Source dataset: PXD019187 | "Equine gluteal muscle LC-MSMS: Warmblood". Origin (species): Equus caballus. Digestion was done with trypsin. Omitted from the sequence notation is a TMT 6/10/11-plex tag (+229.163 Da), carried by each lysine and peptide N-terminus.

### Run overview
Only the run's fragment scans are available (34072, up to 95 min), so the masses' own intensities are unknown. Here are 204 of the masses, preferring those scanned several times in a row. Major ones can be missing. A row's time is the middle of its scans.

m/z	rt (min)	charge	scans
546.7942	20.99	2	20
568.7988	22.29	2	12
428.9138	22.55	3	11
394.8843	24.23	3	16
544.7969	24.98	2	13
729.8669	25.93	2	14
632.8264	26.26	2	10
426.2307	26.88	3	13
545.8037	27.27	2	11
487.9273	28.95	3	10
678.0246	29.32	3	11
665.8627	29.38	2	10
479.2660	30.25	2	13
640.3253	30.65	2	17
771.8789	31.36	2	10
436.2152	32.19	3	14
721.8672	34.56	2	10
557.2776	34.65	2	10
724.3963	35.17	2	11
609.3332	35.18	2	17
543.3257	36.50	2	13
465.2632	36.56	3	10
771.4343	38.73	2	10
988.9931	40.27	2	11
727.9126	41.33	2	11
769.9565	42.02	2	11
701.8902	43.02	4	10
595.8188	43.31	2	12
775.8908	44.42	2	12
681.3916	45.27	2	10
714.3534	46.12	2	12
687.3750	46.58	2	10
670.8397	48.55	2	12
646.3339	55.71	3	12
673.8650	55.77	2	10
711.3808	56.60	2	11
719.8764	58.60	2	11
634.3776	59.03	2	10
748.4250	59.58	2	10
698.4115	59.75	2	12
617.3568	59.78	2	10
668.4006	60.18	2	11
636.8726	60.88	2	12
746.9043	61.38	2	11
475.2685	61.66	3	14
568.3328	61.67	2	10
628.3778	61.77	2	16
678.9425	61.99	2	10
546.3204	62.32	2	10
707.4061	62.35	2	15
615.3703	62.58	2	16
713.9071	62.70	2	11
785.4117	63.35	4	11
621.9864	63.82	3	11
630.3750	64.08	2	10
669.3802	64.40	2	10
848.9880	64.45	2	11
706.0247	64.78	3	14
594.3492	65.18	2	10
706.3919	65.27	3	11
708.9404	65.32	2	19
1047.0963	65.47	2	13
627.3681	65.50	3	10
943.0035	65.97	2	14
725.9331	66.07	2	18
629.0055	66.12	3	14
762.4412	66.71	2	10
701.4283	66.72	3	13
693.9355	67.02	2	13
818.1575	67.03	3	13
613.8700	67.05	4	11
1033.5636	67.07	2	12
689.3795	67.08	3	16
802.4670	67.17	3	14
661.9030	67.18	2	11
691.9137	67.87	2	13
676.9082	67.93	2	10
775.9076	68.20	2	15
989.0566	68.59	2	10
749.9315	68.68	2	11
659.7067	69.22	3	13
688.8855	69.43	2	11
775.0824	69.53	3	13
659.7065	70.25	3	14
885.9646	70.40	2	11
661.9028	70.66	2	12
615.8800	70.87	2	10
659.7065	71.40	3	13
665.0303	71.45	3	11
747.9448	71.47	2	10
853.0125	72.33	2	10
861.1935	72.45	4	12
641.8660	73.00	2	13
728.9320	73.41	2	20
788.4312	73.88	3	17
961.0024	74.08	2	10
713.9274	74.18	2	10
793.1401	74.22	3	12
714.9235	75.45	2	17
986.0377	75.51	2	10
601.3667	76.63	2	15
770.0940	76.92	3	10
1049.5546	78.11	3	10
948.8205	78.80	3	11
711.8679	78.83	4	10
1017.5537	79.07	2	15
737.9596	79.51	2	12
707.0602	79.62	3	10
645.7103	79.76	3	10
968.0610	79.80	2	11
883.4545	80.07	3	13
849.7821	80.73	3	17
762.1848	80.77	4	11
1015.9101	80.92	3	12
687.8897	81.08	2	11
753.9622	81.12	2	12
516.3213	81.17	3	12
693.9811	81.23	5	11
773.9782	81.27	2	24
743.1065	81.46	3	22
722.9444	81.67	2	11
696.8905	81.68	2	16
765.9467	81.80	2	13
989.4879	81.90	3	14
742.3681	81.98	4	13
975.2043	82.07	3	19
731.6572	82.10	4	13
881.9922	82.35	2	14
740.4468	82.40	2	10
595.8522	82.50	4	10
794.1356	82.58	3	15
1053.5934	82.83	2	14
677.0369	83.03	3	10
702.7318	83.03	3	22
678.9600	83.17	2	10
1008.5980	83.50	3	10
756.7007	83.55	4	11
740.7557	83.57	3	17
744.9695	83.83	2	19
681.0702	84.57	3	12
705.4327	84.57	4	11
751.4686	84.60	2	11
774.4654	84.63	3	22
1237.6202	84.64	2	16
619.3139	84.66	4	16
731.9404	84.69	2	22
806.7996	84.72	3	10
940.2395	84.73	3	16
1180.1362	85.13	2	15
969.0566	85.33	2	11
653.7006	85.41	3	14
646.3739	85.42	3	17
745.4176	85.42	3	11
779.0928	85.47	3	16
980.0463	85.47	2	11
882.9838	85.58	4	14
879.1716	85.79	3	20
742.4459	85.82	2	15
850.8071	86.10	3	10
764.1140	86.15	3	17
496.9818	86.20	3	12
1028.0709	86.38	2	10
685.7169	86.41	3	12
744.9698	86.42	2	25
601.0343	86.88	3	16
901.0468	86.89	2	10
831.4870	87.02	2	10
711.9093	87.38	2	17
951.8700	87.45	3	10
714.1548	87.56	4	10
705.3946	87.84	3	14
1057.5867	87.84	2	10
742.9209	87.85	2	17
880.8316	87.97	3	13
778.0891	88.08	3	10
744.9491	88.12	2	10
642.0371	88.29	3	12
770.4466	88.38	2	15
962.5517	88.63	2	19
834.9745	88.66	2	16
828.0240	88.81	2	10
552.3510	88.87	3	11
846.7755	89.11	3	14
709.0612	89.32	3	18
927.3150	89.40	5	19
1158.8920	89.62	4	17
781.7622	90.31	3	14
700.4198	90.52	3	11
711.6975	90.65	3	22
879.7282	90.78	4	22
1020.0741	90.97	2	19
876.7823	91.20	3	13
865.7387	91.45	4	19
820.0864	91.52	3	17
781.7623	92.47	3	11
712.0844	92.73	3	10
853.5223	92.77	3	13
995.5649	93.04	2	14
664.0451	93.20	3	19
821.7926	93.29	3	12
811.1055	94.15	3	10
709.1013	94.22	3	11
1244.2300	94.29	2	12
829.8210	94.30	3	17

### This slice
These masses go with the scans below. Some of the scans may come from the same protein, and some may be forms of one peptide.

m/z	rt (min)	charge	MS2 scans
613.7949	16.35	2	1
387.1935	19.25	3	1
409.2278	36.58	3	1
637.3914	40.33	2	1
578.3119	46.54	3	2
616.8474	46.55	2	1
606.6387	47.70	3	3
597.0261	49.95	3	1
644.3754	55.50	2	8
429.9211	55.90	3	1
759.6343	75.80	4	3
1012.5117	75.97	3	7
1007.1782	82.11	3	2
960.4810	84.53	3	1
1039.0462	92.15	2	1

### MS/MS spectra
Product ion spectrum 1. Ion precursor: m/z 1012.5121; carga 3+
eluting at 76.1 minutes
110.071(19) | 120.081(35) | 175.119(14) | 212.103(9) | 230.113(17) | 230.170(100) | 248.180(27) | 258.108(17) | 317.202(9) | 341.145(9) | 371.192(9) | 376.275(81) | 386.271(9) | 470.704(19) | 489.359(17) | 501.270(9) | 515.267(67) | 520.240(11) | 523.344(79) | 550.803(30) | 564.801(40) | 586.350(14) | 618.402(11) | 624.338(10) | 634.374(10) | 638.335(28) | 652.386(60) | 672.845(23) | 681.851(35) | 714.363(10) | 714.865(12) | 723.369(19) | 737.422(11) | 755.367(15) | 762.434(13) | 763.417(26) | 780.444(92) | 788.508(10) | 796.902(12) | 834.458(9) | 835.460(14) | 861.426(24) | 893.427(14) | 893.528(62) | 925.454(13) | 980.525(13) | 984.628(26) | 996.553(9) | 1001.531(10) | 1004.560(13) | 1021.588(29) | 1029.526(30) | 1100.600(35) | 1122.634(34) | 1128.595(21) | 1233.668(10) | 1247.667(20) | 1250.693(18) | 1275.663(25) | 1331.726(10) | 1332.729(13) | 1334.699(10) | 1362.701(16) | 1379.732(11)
Assignment: RAEGANSNVFSM[Oxidation]FEQTQIQEFK
P(correct): 99%
Protein: Myosin light chain 2 (MYL2, A0A3Q2HCS5)
Identified fragments: [(376.275, "y1"), (523.344, "y2"), (652.386, "y3"), (780.444, "y4"), (893.528, "y5"), (1021.588, "y6"), (1122.634, "y7"), (1250.693, "y8"), (1379.732, "y9"), (386.271, "b1"), (586.350, "b3"), (1029.526, "b8"), (515.267, "b8²⁺"), (1128.595, "b9"), (564.801, "b9²⁺"), (1275.663, "b10"), (638.335, "b10²⁺"), (1362.701, "b11"), (681.851, "b11²⁺"), (755.367, "b12²⁺"), (893.427, "b14²⁺"), (634.374, "y3-H2O"), (762.434, "y4-H2O"), (763.417, "y4-NH3"), (1004.560, "y6-NH3"), (1233.668, "y8-NH3"), (672.845, "b11-H2O²⁺"), (1001.531, "a8"), (1100.600, "a9"), (1247.667, "a10"), (1334.699, "a11"), (212.103, "int. QT-H2O"), (230.113, "int. QT"), (258.108, "int. EQ"), (371.192, "int. IQE"), (120.081, "imm(F)"), (230.170, "intact tag")]

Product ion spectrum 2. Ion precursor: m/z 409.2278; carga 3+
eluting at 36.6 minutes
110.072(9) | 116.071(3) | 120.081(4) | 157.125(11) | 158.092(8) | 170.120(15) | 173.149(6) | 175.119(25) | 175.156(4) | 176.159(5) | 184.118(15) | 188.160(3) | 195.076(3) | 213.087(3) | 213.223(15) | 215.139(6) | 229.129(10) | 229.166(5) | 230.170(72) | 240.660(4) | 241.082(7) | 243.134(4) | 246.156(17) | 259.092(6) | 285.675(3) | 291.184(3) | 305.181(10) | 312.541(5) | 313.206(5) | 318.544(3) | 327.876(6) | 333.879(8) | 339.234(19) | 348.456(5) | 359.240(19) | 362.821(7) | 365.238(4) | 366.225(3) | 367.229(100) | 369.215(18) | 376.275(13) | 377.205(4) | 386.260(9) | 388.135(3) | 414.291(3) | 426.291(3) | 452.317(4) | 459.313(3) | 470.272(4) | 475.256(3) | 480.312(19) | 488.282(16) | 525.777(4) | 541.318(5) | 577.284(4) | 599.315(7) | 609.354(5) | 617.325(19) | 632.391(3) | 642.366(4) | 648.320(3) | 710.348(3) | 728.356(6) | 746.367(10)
Assignment: HLEEEIAR
P(correct): 99%
Protein: Mitofusin 1 (MFN1, A0A9L0SBU8)
Identified fragments: [(175.119, "y1"), (246.156, "y2"), (359.240, "y3"), (488.282, "y4"), (617.325, "y5"), (746.367, "y6"), (367.229, "b1"), (184.118, "b1²⁺"), (480.312, "b2"), (240.660, "b2²⁺"), (609.354, "b3"), (305.181, "b3²⁺"), (158.092, "y1-NH3"), (229.129, "y2-NH3"), (470.272, "y4-H2O"), (599.315, "y5-H2O"), (728.356, "y6-H2O"), (339.234, "a1"), (452.317, "a2"), (215.139, "int. LE-CO"), (241.082, "int. EE-H2O"), (243.134, "int. LE"), (259.092, "int. EE"), (388.135, "int. EEE"), (110.072, "imm(H)"), (230.170, "intact tag")]

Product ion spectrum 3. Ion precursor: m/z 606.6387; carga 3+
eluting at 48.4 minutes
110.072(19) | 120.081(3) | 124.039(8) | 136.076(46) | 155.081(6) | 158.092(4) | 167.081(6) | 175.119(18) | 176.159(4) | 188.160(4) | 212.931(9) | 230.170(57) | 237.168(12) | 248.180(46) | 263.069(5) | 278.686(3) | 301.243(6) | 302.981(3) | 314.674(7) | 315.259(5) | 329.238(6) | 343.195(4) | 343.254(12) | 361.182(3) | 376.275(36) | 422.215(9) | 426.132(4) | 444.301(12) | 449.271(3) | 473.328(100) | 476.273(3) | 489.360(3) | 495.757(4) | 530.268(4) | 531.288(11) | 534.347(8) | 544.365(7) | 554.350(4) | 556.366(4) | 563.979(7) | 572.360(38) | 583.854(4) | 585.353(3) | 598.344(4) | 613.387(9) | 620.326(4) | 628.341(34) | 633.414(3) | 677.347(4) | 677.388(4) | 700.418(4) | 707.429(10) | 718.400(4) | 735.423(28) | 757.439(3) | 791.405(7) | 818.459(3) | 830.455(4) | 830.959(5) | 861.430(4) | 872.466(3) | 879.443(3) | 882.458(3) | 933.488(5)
Assignment: LTQYM[Oxidation]DGSGM[Oxidation]PK
P(correct): 99%
Protein: calcium/calmodulin-dependent protein kinase (CAMK2D, A0A3Q2HPA6)
Identified fragments: [(376.275, "y1"), (473.328, "y2"), (237.168, "y2²⁺"), (677.388, "y4"), (343.254, "b1"), (444.301, "b2"), (572.360, "b3"), (735.423, "b4"), (882.458, "b5"), (556.366, "y3-CH4SO"), (613.387, "y4-CH4SO"), (700.418, "y5-CH4SO"), (757.439, "y6-CH4SO"), (872.466, "y7-CH4SO"), (554.350, "b3-H2O"), (718.400, "b4-NH3"), (818.459, "b5-CH4SO"), (933.488, "b6-CH4SO"), (315.259, "a1"), (544.365, "a3"), (707.429, "a4"), (263.069, "int. M[Oxidation]D"), (426.132, "int. YM[Oxidation]D"), (136.076, "imm(Y)"), (230.170, "intact tag")]

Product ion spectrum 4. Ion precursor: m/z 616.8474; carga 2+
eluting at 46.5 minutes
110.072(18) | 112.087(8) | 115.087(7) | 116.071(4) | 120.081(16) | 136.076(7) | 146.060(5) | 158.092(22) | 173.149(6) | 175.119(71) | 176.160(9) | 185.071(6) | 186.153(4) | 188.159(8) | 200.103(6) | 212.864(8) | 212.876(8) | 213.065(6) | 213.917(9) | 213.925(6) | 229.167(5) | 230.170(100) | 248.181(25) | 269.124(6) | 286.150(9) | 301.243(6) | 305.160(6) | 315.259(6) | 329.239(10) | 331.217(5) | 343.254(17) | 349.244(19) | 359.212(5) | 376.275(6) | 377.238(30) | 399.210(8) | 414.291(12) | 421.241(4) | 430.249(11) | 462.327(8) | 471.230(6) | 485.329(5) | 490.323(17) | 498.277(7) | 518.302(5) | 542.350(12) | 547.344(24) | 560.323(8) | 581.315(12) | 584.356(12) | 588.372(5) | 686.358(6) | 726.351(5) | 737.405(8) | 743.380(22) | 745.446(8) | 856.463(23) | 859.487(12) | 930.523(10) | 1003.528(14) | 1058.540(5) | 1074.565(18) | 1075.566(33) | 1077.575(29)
Assignment: FLGPTNAQR
P(correct): 99%
Protein: Mitofusin 1 (MFN1, A0A9L0SBU8)
Identified fragments: [(175.119, "y1"), (686.358, "y6"), (743.380, "y7"), (856.463, "y8"), (377.238, "b1"), (490.323, "b2"), (547.344, "b3"), (745.446, "b5"), (859.487, "b6"), (930.523, "b7"), (158.092, "y1-NH3"), (286.150, "y2-NH3"), (471.230, "y4-NH3"), (726.351, "y7-NH3"), (349.244, "a1"), (462.327, "a2"), (112.087, "imm(R-NH3)"), (120.081, "imm(F)"), (230.170, "intact tag")]

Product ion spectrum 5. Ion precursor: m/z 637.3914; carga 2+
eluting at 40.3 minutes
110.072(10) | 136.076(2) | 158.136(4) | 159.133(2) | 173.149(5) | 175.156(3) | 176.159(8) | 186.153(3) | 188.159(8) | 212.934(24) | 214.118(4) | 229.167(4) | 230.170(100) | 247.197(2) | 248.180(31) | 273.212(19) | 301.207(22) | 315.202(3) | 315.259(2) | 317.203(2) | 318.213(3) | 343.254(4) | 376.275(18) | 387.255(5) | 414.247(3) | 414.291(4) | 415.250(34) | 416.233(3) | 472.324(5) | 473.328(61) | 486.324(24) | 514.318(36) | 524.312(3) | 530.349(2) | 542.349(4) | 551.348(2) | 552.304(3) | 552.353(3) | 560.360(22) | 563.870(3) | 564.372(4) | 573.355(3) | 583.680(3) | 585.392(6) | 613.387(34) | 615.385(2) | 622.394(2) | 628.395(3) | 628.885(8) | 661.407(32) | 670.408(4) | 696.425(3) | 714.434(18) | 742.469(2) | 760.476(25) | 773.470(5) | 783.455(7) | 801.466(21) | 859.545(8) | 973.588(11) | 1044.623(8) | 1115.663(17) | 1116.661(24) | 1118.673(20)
Assignment: ANVVTSPK
P(correct): 99%
Protein: calcium/calmodulin-dependent protein kinase (CAMK2D, A0A3Q2HPA6)
Identified fragments: [(376.275, "y1"), (473.328, "y2"), (560.360, "y3"), (661.407, "y4"), (760.476, "y5"), (859.545, "y6"), (973.588, "y7"), (301.207, "b1"), (415.250, "b2"), (514.318, "b3"), (613.387, "b4"), (714.434, "b5"), (801.466, "b6"), (542.349, "y3-H2O"), (742.469, "y5-H2O"), (696.425, "b5-H2O"), (783.455, "b6-H2O"), (273.212, "a1"), (387.255, "a2"), (486.324, "a3"), (585.392, "a4"), (773.470, "a6"), (628.395, "precursor-H2O²⁺"), (628.885, "precursor-NH3²⁺"), (214.118, "int. NV"), (230.170, "intact tag")]

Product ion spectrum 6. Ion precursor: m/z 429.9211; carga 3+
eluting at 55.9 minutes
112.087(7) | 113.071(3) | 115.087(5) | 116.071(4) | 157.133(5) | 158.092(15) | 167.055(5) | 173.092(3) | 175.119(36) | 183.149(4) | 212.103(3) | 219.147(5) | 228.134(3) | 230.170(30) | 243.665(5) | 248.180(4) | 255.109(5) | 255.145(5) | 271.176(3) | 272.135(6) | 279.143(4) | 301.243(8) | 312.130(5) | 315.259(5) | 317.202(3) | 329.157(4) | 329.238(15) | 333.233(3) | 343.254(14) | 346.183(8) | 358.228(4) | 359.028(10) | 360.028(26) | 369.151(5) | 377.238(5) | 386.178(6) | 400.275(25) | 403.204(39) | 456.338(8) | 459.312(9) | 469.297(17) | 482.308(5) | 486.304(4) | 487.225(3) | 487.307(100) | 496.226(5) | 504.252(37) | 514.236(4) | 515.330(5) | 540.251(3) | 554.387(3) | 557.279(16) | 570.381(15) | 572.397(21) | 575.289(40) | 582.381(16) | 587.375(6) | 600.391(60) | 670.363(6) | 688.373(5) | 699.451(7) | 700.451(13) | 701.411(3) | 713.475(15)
Assignment: VASILATGGNR
P(correct): 99%
Protein: Growth hormone inducible transmembrane protein (GHITM, K9K4F5)
Identified fragments: [(175.119, "y1"), (346.183, "y3"), (403.204, "y4"), (504.252, "y5"), (575.289, "y6"), (688.373, "y7"), (329.238, "b1"), (400.275, "b2"), (487.307, "b3"), (600.391, "b4"), (713.475, "b5"), (158.092, "y1-NH3"), (272.135, "y2-NH3"), (329.157, "y3-NH3"), (386.178, "y4-NH3"), (487.225, "y5-NH3"), (557.279, "y6-H2O"), (279.143, "y6-H2O²⁺"), (670.363, "y7-H2O"), (469.297, "b3-H2O"), (582.381, "b4-H2O"), (301.243, "a1"), (459.312, "a3"), (572.397, "a4"), (173.092, "int. AT"), (112.087, "imm(R-NH3)"), (230.170, "intact tag")]

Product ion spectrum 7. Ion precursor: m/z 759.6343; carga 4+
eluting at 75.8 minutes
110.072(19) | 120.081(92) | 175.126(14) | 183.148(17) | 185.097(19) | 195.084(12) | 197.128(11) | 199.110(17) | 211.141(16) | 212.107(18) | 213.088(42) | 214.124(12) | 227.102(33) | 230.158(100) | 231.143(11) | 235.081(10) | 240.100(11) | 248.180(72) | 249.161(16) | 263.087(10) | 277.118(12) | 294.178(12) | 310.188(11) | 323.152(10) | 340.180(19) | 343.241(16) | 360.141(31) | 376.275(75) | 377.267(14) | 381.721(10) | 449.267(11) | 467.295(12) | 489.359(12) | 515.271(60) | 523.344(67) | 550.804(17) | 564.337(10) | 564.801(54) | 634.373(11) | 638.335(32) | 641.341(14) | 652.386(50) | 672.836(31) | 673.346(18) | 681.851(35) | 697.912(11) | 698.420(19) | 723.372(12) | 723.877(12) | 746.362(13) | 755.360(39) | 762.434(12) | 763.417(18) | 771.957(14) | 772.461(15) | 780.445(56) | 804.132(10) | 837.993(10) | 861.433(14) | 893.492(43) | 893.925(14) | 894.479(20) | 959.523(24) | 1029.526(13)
Same neutral mass as scan 1, at another charge and at about the same time. Shared peaks include scan 1's b8²⁺, b9²⁺, b10²⁺, b11²⁺, y1, y2, y3 and y4.
Assignment: RAEGANSNVFSM[Oxidation]FEQTQIQEFK
P(correct): 90%
Protein: Myosin light chain 2 (MYL2, A0A3Q2HCS5)
Identified fragments: [(376.275, "y1"), (523.344, "y2"), (652.386, "y3"), (780.445, "y4"), (1029.526, "b8"), (515.271, "b8²⁺"), (564.801, "b9²⁺"), (638.335, "b10²⁺"), (681.851, "b11²⁺"), (634.373, "y3-H2O"), (762.434, "y4-H2O"), (763.417, "y4-NH3"), (381.721, "y4-H2O²⁺"), (746.362, "b12-H2O²⁺"), (277.118, "int. FE"), (120.081, "imm(F)")]

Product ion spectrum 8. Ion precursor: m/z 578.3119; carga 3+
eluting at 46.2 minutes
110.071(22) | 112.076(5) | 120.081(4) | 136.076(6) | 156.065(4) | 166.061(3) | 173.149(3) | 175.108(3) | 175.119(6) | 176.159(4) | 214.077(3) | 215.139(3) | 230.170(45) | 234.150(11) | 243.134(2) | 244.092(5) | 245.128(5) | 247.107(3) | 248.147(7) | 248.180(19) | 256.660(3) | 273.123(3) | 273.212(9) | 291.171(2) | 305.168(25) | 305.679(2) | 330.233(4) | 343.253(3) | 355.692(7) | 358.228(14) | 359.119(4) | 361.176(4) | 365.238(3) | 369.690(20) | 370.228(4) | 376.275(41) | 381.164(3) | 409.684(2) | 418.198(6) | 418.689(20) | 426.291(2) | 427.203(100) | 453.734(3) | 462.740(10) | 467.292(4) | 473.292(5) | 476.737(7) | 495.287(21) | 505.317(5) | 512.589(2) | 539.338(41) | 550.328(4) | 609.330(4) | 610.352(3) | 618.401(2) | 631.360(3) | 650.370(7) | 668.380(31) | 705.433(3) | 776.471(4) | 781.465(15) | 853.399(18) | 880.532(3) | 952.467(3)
Assignment: QHNEDVLEYK
P(correct): 99%
Protein: NADH dehydrogenase [ubiquinone] 1 subunit C1, mitochondrial (NDUFC1, A0A9L0SY58)
Identified fragments: [(376.275, "y1"), (539.338, "y2"), (668.380, "y3"), (781.465, "y4"), (880.532, "y5"), (358.228, "b1"), (495.287, "b2"), (248.147, "b2²⁺"), (609.330, "b3"), (305.168, "b3²⁺"), (369.690, "b4²⁺"), (853.399, "b5"), (427.203, "b5²⁺"), (952.467, "b6"), (476.737, "b6²⁺"), (650.370, "y3-H2O"), (361.176, "b4-NH3²⁺"), (418.198, "b5-H2O²⁺"), (418.689, "b5-NH3²⁺"), (330.233, "a1"), (467.292, "a2"), (215.139, "int. LE-CO"), (243.134, "int. LE"), (244.092, "int. NE"), (359.119, "int. NED"), (110.071, "imm(H)"), (136.076, "imm(Y)"), (230.170, "intact tag")]

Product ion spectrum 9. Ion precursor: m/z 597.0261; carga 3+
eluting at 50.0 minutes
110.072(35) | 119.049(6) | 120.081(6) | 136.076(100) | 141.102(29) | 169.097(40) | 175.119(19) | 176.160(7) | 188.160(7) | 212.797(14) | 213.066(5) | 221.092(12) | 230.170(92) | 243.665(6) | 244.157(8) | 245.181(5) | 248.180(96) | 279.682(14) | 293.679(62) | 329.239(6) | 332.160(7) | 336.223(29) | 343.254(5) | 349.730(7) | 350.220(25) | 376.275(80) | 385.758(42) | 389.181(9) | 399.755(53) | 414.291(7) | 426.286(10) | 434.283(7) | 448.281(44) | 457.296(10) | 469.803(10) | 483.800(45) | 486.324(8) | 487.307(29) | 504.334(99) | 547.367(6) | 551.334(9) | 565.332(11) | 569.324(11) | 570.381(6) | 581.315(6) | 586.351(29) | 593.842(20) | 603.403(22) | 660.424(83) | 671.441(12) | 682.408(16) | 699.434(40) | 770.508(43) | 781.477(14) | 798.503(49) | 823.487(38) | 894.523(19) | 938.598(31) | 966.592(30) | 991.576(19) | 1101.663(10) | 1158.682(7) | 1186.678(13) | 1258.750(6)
Assignment: RAELVPAYGVQK
P(correct): 99%
Protein: Growth hormone inducible transmembrane protein (GHITM, K9K4F5)
Identified fragments: [(376.275, "y1"), (504.334, "y2"), (603.403, "y3"), (660.424, "y4"), (823.487, "y5"), (894.523, "y6"), (991.576, "y7"), (586.351, "b3"), (293.679, "b3²⁺"), (699.434, "b4"), (350.220, "b4²⁺"), (798.503, "b5"), (399.755, "b5²⁺"), (448.281, "b6²⁺"), (966.592, "b7"), (483.800, "b7²⁺"), (565.332, "b8²⁺"), (1186.678, "b9"), (593.842, "b9²⁺"), (486.324, "y2-H2O"), (487.307, "y2-NH3"), (244.157, "y2-NH3²⁺"), (569.324, "b3-NH3"), (682.408, "b4-NH3"), (781.477, "b5-NH3"), (671.441, "a4"), (770.508, "a5"), (938.598, "a7"), (1158.682, "a9"), (141.102, "int. PA-CO"), (169.097, "int. PA"), (221.092, "int. YG"), (332.160, "int. PAY"), (389.181, "int. PAYG"), (136.076, "imm(Y)"), (230.170, "intact tag")]

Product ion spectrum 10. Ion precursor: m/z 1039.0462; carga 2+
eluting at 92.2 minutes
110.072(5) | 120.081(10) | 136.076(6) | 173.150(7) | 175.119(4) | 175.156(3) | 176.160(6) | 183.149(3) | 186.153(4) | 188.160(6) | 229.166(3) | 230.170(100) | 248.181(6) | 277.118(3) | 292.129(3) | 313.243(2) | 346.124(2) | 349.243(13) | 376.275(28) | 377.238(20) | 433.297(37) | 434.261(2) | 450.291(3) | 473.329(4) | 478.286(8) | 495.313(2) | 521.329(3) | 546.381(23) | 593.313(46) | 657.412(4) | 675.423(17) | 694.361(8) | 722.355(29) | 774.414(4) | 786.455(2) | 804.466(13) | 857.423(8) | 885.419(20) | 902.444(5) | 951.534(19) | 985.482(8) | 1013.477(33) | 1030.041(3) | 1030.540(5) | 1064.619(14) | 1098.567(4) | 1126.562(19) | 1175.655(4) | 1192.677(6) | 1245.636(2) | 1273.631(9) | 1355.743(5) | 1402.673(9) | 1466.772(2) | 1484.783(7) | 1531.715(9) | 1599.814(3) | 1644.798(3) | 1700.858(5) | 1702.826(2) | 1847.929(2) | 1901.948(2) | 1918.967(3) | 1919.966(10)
Assignment: FTDEYQLFEELGK
P(correct): 99%
Protein: calcium/calmodulin-dependent protein kinase (CAMK2D, A0A3Q2HPA6)
Identified fragments: [(376.275, "y1"), (433.297, "y2"), (546.381, "y3"), (675.423, "y4"), (804.466, "y5"), (951.534, "y6"), (1064.619, "y7"), (1192.677, "y8"), (1355.743, "y9"), (1484.783, "y10"), (1599.814, "y11"), (1700.858, "y12"), (377.238, "b1"), (478.286, "b2"), (593.313, "b3"), (722.355, "b4"), (885.419, "b5"), (1013.477, "b6"), (1126.562, "b7"), (1273.631, "b8"), (1402.673, "b9"), (1531.715, "b10"), (1644.798, "b11"), (657.412, "y4-H2O"), (786.455, "y5-H2O"), (1175.655, "y8-NH3"), (1466.772, "y10-H2O"), (349.243, "a1"), (450.291, "a2"), (694.361, "a4"), (857.423, "a5"), (985.482, "a6"), (1098.567, "a7"), (1245.636, "a8"), (1030.041, "precursor-H2O²⁺"), (1030.540, "precursor-NH3²⁺"), (277.118, "int. FE"), (292.129, "int. YQ"), (346.124, "int. TDE"), (120.081, "imm(F)"), (136.076, "imm(Y)"), (230.170, "intact tag")]

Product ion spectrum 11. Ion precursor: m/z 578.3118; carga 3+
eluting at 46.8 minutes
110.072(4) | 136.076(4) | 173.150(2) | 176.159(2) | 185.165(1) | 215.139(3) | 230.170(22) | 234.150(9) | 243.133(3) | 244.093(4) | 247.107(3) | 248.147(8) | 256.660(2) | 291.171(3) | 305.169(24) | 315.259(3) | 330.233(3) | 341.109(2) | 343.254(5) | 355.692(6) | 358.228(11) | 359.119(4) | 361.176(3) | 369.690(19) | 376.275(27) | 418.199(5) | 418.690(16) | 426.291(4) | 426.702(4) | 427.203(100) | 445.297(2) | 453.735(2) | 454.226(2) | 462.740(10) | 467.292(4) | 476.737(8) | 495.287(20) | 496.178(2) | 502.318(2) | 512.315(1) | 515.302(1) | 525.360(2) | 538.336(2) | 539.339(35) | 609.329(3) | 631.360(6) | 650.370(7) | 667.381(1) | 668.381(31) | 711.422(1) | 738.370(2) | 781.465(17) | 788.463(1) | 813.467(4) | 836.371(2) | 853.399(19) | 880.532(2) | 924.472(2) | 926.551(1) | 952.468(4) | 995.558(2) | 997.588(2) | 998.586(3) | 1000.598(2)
Same precursor as scan 8. Recurring here: scan 8's b5²⁺, b6, b6²⁺, y1, y2, y3, y4 and y5.
Assignment: QHNEDVLEYK
P(correct): 99%
Protein: NADH dehydrogenase [ubiquinone] 1 subunit C1, mitochondrial (NDUFC1, A0A9L0SY58)
Identified fragments: [(376.275, "y1"), (539.339, "y2"), (668.381, "y3"), (781.465, "y4"), (880.532, "y5"), (995.558, "y6"), (358.228, "b1"), (495.287, "b2"), (248.147, "b2²⁺"), (609.329, "b3"), (305.169, "b3²⁺"), (738.370, "b4"), (369.690, "b4²⁺"), (853.399, "b5"), (427.203, "b5²⁺"), (952.468, "b6"), (476.737, "b6²⁺"), (650.370, "y3-H2O"), (361.176, "b4-NH3²⁺"), (836.371, "b5-NH3"), (418.199, "b5-H2O²⁺"), (418.690, "b5-NH3²⁺"), (330.233, "a1"), (467.292, "a2"), (924.472, "a6"), (215.139, "int. LE-CO"), (243.133, "int. LE"), (244.093, "int. NE"), (341.109, "int. NED-H2O"), (359.119, "int. NED"), (496.178, "int. HNED"), (110.072, "imm(H)"), (136.076, "imm(Y)"), (230.170, "intact tag")]

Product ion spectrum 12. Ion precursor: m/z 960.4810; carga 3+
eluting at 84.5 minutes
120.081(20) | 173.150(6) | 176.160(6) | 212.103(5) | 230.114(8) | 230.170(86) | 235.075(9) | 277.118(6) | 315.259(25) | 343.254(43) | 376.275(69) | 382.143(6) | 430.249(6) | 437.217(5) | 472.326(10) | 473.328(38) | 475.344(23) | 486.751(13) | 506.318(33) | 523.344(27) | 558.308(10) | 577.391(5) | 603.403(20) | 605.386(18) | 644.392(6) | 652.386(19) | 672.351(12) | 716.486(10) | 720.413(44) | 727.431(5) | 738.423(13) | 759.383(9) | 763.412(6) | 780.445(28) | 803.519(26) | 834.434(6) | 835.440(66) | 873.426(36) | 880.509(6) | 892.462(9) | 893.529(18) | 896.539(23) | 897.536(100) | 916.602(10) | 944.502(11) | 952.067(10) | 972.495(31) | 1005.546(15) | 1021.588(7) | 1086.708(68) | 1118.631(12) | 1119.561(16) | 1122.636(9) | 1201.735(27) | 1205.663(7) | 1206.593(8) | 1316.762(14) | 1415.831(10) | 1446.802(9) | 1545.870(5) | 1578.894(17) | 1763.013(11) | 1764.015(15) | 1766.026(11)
Compared with scan 7, the neutral mass is about 156.09 Da lighter. Recurring here: scan 7's y1, y2, y3 and y4. Moved by the same mass: scan 7's b8 to 873.426 (b7 here).
Assignment: AEGANSNVFSM[Oxidation]FEQTQIQEFK
P(correct): 99%
Protein: Myosin light chain 2 (MYL2, A0A3Q2HCS5)
Identified fragments: [(376.275, "y1"), (523.344, "y2"), (652.386, "y3"), (780.445, "y4"), (893.529, "y5"), (1021.588, "y6"), (1122.636, "y7"), (430.249, "b2"), (558.308, "b4"), (672.351, "b5"), (759.383, "b6"), (873.426, "b7"), (972.495, "b8"), (1119.561, "b9"), (1206.593, "b10"), (506.318, "y2-NH3"), (763.412, "y4-NH3"), (944.502, "a8"), (382.143, "int. FSM[Oxidation]"), (120.081, "imm(F)"), (230.170, "intact tag")]

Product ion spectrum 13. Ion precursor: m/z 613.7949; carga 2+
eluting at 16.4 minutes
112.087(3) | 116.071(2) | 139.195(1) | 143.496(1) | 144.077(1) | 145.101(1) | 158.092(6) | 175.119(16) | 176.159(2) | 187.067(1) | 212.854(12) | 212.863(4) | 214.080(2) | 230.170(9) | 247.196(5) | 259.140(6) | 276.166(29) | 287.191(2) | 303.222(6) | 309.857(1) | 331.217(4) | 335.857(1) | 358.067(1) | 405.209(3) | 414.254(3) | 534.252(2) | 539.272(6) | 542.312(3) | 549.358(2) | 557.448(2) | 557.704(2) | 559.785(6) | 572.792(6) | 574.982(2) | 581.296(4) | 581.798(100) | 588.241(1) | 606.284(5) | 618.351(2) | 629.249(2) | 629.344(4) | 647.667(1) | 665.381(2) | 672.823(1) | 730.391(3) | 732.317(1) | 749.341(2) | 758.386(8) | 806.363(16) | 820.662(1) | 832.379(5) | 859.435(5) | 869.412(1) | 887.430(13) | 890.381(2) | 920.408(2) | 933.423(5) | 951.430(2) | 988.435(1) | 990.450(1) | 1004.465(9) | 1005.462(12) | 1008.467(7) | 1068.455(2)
Assignment: TM[Oxidation]QSEETR
P(correct): 99%
Protein: calcium/calmodulin-dependent protein kinase (CAMK2D, A0A3Q2HPA6)
Identified fragments: [(175.119, "y1"), (276.166, "y2"), (405.209, "y3"), (534.252, "y4"), (749.341, "y6"), (331.217, "b1"), (951.430, "b6"), (158.092, "y1-NH3"), (259.140, "y2-NH3"), (732.317, "y6-NH3"), (832.379, "y7-CH4SO"), (414.254, "b2-CH4SO"), (542.312, "b3-CH4SO"), (629.344, "b4-CH4SO"), (758.386, "b5-CH4SO"), (887.430, "b6-CH4SO"), (933.423, "b6-H2O"), (303.222, "a1"), (581.798, "precursor-CH4SO²⁺"), (112.087, "imm(R-NH3)"), (230.170, "intact tag")]

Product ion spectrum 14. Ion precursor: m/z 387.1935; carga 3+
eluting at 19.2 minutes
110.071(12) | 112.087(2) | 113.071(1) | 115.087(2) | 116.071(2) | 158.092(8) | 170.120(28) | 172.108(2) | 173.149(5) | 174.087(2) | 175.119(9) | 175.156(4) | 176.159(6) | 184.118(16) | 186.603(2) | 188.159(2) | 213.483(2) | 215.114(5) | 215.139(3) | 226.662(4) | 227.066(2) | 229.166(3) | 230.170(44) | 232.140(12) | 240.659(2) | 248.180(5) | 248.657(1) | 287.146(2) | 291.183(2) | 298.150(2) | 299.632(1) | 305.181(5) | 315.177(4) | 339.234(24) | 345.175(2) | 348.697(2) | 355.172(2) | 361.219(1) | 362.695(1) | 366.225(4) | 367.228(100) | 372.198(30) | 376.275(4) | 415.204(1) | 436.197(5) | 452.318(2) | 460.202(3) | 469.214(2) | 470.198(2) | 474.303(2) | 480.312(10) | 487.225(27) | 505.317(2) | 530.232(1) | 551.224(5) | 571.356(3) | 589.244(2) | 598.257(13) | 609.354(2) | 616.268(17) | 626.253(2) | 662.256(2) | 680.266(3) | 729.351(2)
Assignment: HIEDGM[Oxidation]GR
P(correct): 99%
Protein: Mitofusin 1 (MFN1, A0A9L0SBU8)
Identified fragments: [(175.119, "y1"), (232.140, "y2"), (436.197, "y4"), (551.224, "y5"), (680.266, "y6"), (367.228, "b1"), (184.118, "b1²⁺"), (480.312, "b2"), (240.659, "b2²⁺"), (609.354, "b3"), (305.181, "b3²⁺"), (362.695, "b4²⁺"), (158.092, "y1-NH3"), (215.114, "y2-NH3"), (315.177, "y3-CH4SO"), (372.198, "y4-CH4SO"), (487.225, "y5-CH4SO"), (616.268, "y6-CH4SO"), (662.256, "y6-H2O"), (729.351, "y7-CH4SO"), (339.234, "a1"), (452.318, "a2"), (110.071, "imm(H)"), (112.087, "imm(R-NH3)"), (230.170, "intact tag")]

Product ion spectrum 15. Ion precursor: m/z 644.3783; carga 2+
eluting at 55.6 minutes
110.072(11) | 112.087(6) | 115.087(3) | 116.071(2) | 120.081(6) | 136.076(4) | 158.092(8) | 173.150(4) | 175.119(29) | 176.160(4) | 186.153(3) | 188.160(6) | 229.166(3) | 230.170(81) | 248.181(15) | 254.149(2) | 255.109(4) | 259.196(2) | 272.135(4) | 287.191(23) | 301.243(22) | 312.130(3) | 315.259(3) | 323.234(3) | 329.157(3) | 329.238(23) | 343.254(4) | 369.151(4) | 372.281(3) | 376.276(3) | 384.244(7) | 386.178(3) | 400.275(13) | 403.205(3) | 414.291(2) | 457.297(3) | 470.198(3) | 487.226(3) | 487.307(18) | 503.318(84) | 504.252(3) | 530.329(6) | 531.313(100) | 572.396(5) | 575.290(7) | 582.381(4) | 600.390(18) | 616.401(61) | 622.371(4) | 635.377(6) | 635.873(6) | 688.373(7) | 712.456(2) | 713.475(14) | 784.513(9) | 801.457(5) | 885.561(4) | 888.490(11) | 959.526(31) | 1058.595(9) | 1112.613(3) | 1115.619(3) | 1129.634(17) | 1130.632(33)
The same neutral mass as scan 6, at another charge and at about the same time. Recurring here: that scan's b3, b4, b5, y1, y4, y5, y6 and y7.
Assignment: VASILATGGNR
P(correct): 99%
Protein: Growth hormone inducible transmembrane protein (GHITM, K9K4F5)
Identified fragments: [(175.119, "y1"), (403.205, "y4"), (504.252, "y5"), (575.290, "y6"), (688.373, "y7"), (801.457, "y8"), (888.490, "y9"), (959.526, "y10"), (329.238, "b1"), (400.275, "b2"), (487.307, "b3"), (600.390, "b4"), (713.475, "b5"), (784.513, "b6"), (885.561, "b7"), (158.092, "y1-NH3"), (272.135, "y2-NH3"), (329.157, "y3-NH3"), (386.178, "y4-NH3"), (487.226, "y5-NH3"), (582.381, "b4-H2O"), (301.243, "a1"), (372.281, "a2"), (572.396, "a4"), (635.377, "precursor-H2O²⁺"), (635.873, "precursor-NH3²⁺"), (112.087, "imm(R-NH3)"), (230.170, "intact tag")]

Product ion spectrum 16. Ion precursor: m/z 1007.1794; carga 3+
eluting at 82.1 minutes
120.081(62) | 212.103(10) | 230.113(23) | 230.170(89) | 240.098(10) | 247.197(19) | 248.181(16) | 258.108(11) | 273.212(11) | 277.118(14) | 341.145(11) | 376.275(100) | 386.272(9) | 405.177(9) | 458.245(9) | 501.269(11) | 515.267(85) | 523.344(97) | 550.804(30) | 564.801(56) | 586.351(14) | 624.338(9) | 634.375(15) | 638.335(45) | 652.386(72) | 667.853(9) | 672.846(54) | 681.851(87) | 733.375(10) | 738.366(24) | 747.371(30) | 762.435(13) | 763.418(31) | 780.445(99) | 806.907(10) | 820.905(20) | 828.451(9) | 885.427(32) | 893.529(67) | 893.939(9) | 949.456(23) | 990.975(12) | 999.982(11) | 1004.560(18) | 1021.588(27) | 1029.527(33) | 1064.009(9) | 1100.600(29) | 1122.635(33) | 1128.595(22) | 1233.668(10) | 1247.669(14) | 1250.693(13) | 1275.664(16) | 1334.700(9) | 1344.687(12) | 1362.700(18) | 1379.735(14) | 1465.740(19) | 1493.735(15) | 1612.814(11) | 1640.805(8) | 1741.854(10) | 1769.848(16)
Compared with scan 7, this peptide measures about 15.99 Da lighter. Recurring here: scan 7's b8²⁺, b9²⁺, b10²⁺, b11²⁺, y1, y2, y3 and y4.
Assignment: RAEGANSNVFSMFEQTQIQEFK
P(correct): 99%
Protein: Myosin light chain 2 (MYL2, A0A3Q2HCS5)
Identified fragments: [(376.275, "y1"), (523.344, "y2"), (652.386, "y3"), (780.445, "y4"), (893.529, "y5"), (1021.588, "y6"), (1122.635, "y7"), (1250.693, "y8"), (1379.735, "y9"), (386.272, "b1"), (586.351, "b3"), (828.451, "b6"), (458.245, "b7²⁺"), (1029.527, "b8"), (515.267, "b8²⁺"), (1128.595, "b9"), (564.801, "b9²⁺"), (1275.664, "b10"), (638.335, "b10²⁺"), (1362.700, "b11"), (681.851, "b11²⁺"), (1493.735, "b12"), (747.371, "b12²⁺"), (1640.805, "b13"), (820.905, "b13²⁺"), (1769.848, "b14"), (885.427, "b14²⁺"), (949.456, "b15²⁺"), (999.982, "b16²⁺"), (1064.009, "b17²⁺"), (634.375, "y3-H2O"), (762.435, "y4-H2O"), (763.418, "y4-NH3"), (1004.560, "y6-NH3"), (1233.668, "y8-NH3"), (1344.687, "b11-H2O"), (672.846, "b11-H2O²⁺"), (738.366, "b12-H2O²⁺"), (990.975, "b16-H2O²⁺"), (1100.600, "a9"), (1247.669, "a10"), (1334.700, "a11"), (1465.740, "a12"), (1612.814, "a13"), (1741.854, "a14"), (212.103, "int. QT-H2O"), (230.113, "int. QT"), (240.098, "int. EQ-H2O"), (258.108, "int. EQ"), (277.118, "int. FE"), (405.177, "int. FEQ"), (120.081, "imm(F)"), (230.170, "intact tag")]

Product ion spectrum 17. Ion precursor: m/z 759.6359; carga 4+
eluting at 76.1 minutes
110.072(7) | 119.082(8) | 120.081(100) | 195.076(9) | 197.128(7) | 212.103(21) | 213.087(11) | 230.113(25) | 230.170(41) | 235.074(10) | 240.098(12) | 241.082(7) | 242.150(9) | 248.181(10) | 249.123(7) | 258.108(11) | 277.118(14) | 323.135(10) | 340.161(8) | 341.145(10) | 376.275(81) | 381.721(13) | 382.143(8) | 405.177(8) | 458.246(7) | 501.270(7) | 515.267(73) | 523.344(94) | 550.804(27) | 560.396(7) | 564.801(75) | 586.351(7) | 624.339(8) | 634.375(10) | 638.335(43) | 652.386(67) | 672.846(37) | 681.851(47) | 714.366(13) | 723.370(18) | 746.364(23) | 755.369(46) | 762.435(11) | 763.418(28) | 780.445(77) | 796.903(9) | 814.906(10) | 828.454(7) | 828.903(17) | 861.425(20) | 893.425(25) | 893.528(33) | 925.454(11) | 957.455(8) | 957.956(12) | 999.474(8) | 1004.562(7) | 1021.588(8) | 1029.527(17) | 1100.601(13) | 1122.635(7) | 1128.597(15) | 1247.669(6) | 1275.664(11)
The same neutral mass as scan 1, in a different charge state and at about the same time. The peaks in common include that scan's b14²⁺, y1, y2, y3, y4, y5, y6 and y7.
Assignment: RAEGANSNVFSM[Oxidation]FEQTQIQEFK
P(correct): 99%
Protein: Myosin light chain 2 (MYL2, A0A3Q2HCS5)
Identified fragments: [(376.275, "y1"), (523.344, "y2"), (652.386, "y3"), (780.445, "y4"), (893.528, "y5"), (1021.588, "y6"), (1122.635, "y7"), (586.351, "b3"), (828.454, "b6"), (458.246, "b7²⁺"), (1029.527, "b8"), (515.267, "b8²⁺"), (1128.597, "b9"), (564.801, "b9²⁺"), (1275.664, "b10"), (638.335, "b10²⁺"), (681.851, "b11²⁺"), (755.369, "b12²⁺"), (828.903, "b13²⁺"), (893.425, "b14²⁺"), (957.455, "b15²⁺"), (634.375, "y3-H2O"), (762.435, "y4-H2O"), (763.418, "y4-NH3"), (381.721, "y4-H2O²⁺"), (1004.562, "y6-NH3"), (672.846, "b11-H2O²⁺"), (746.364, "b12-H2O²⁺"), (1100.601, "a9"), (1247.669, "a10"), (212.103, "int. QT-H2O"), (230.113, "int. QT"), (235.074, "int. SM[Oxidation]"), (240.098, "int. EQ-H2O"), (242.150, "int. QI"), (249.123, "int. FE-CO"), (258.108, "int. EQ"), (277.118, "int. FE"), (382.143, "int. FSM[Oxidation]"), (405.177, "int. FEQ"), (120.081, "imm(F)"), (230.170, "intact tag"), (957.956, "b15²⁺ iso1")]

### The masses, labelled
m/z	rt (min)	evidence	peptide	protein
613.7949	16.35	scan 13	TM[Oxidation]QSEETR	CAMK2D
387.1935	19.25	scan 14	HIEDGM[Oxidation]GR	MFN1
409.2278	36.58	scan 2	HLEEEIAR	MFN1
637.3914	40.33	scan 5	ANVVTSPK	CAMK2D
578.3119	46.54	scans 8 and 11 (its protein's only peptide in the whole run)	QHNEDVLEYK	NDUFC1 (rests on one peptide)
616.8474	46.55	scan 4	FLGPTNAQR	MFN1
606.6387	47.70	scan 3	LTQYM[Oxidation]DGSGM[Oxidation]PK	CAMK2D
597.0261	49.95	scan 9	RAELVPAYGVQK	GHITM
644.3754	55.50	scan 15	VASILATGGNR	GHITM
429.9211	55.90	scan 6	VASILATGGNR	GHITM
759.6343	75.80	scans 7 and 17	RAEGANSNVFSM[Oxidation]FEQTQIQEFK	MYL2
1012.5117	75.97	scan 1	RAEGANSNVFSM[Oxidation]FEQTQIQEFK	MYL2
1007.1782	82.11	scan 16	RAEGANSNVFSMFEQTQIQEFK	MYL2
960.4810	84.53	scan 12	AEGANSNVFSM[Oxidation]FEQTQIQEFK	MYL2
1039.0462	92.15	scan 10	FTDEYQLFEELGK	CAMK2D

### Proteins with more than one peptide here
- Scans 1, 7, 12, 16 and 17: 2 peptides of Myosin light chain 2 (MYL2, A0A3Q2HCS5). These scans cover residues 9-30 of its 151 residues.
- Scans 2, 4 and 14: 3 peptides of Mitofusin 1 (MFN1, A0A9L0SBU8). These scans cover residues 616-623, 703-711 and 858-865 of its 910 residues.
- Scans 3, 5, 10 and 13: 4 peptides of calcium/calmodulin-dependent protein kinase (CAMK2D, A0A3Q2HPA6). These scans cover residues 10-22, 333-340 and 468-487 of its 512 residues.
- Scans 6, 9 and 15: 2 peptides of Growth hormone inducible transmembrane protein (GHITM, K9K4F5). These scans cover residues 301-312 and 333-343 of its 345 residues.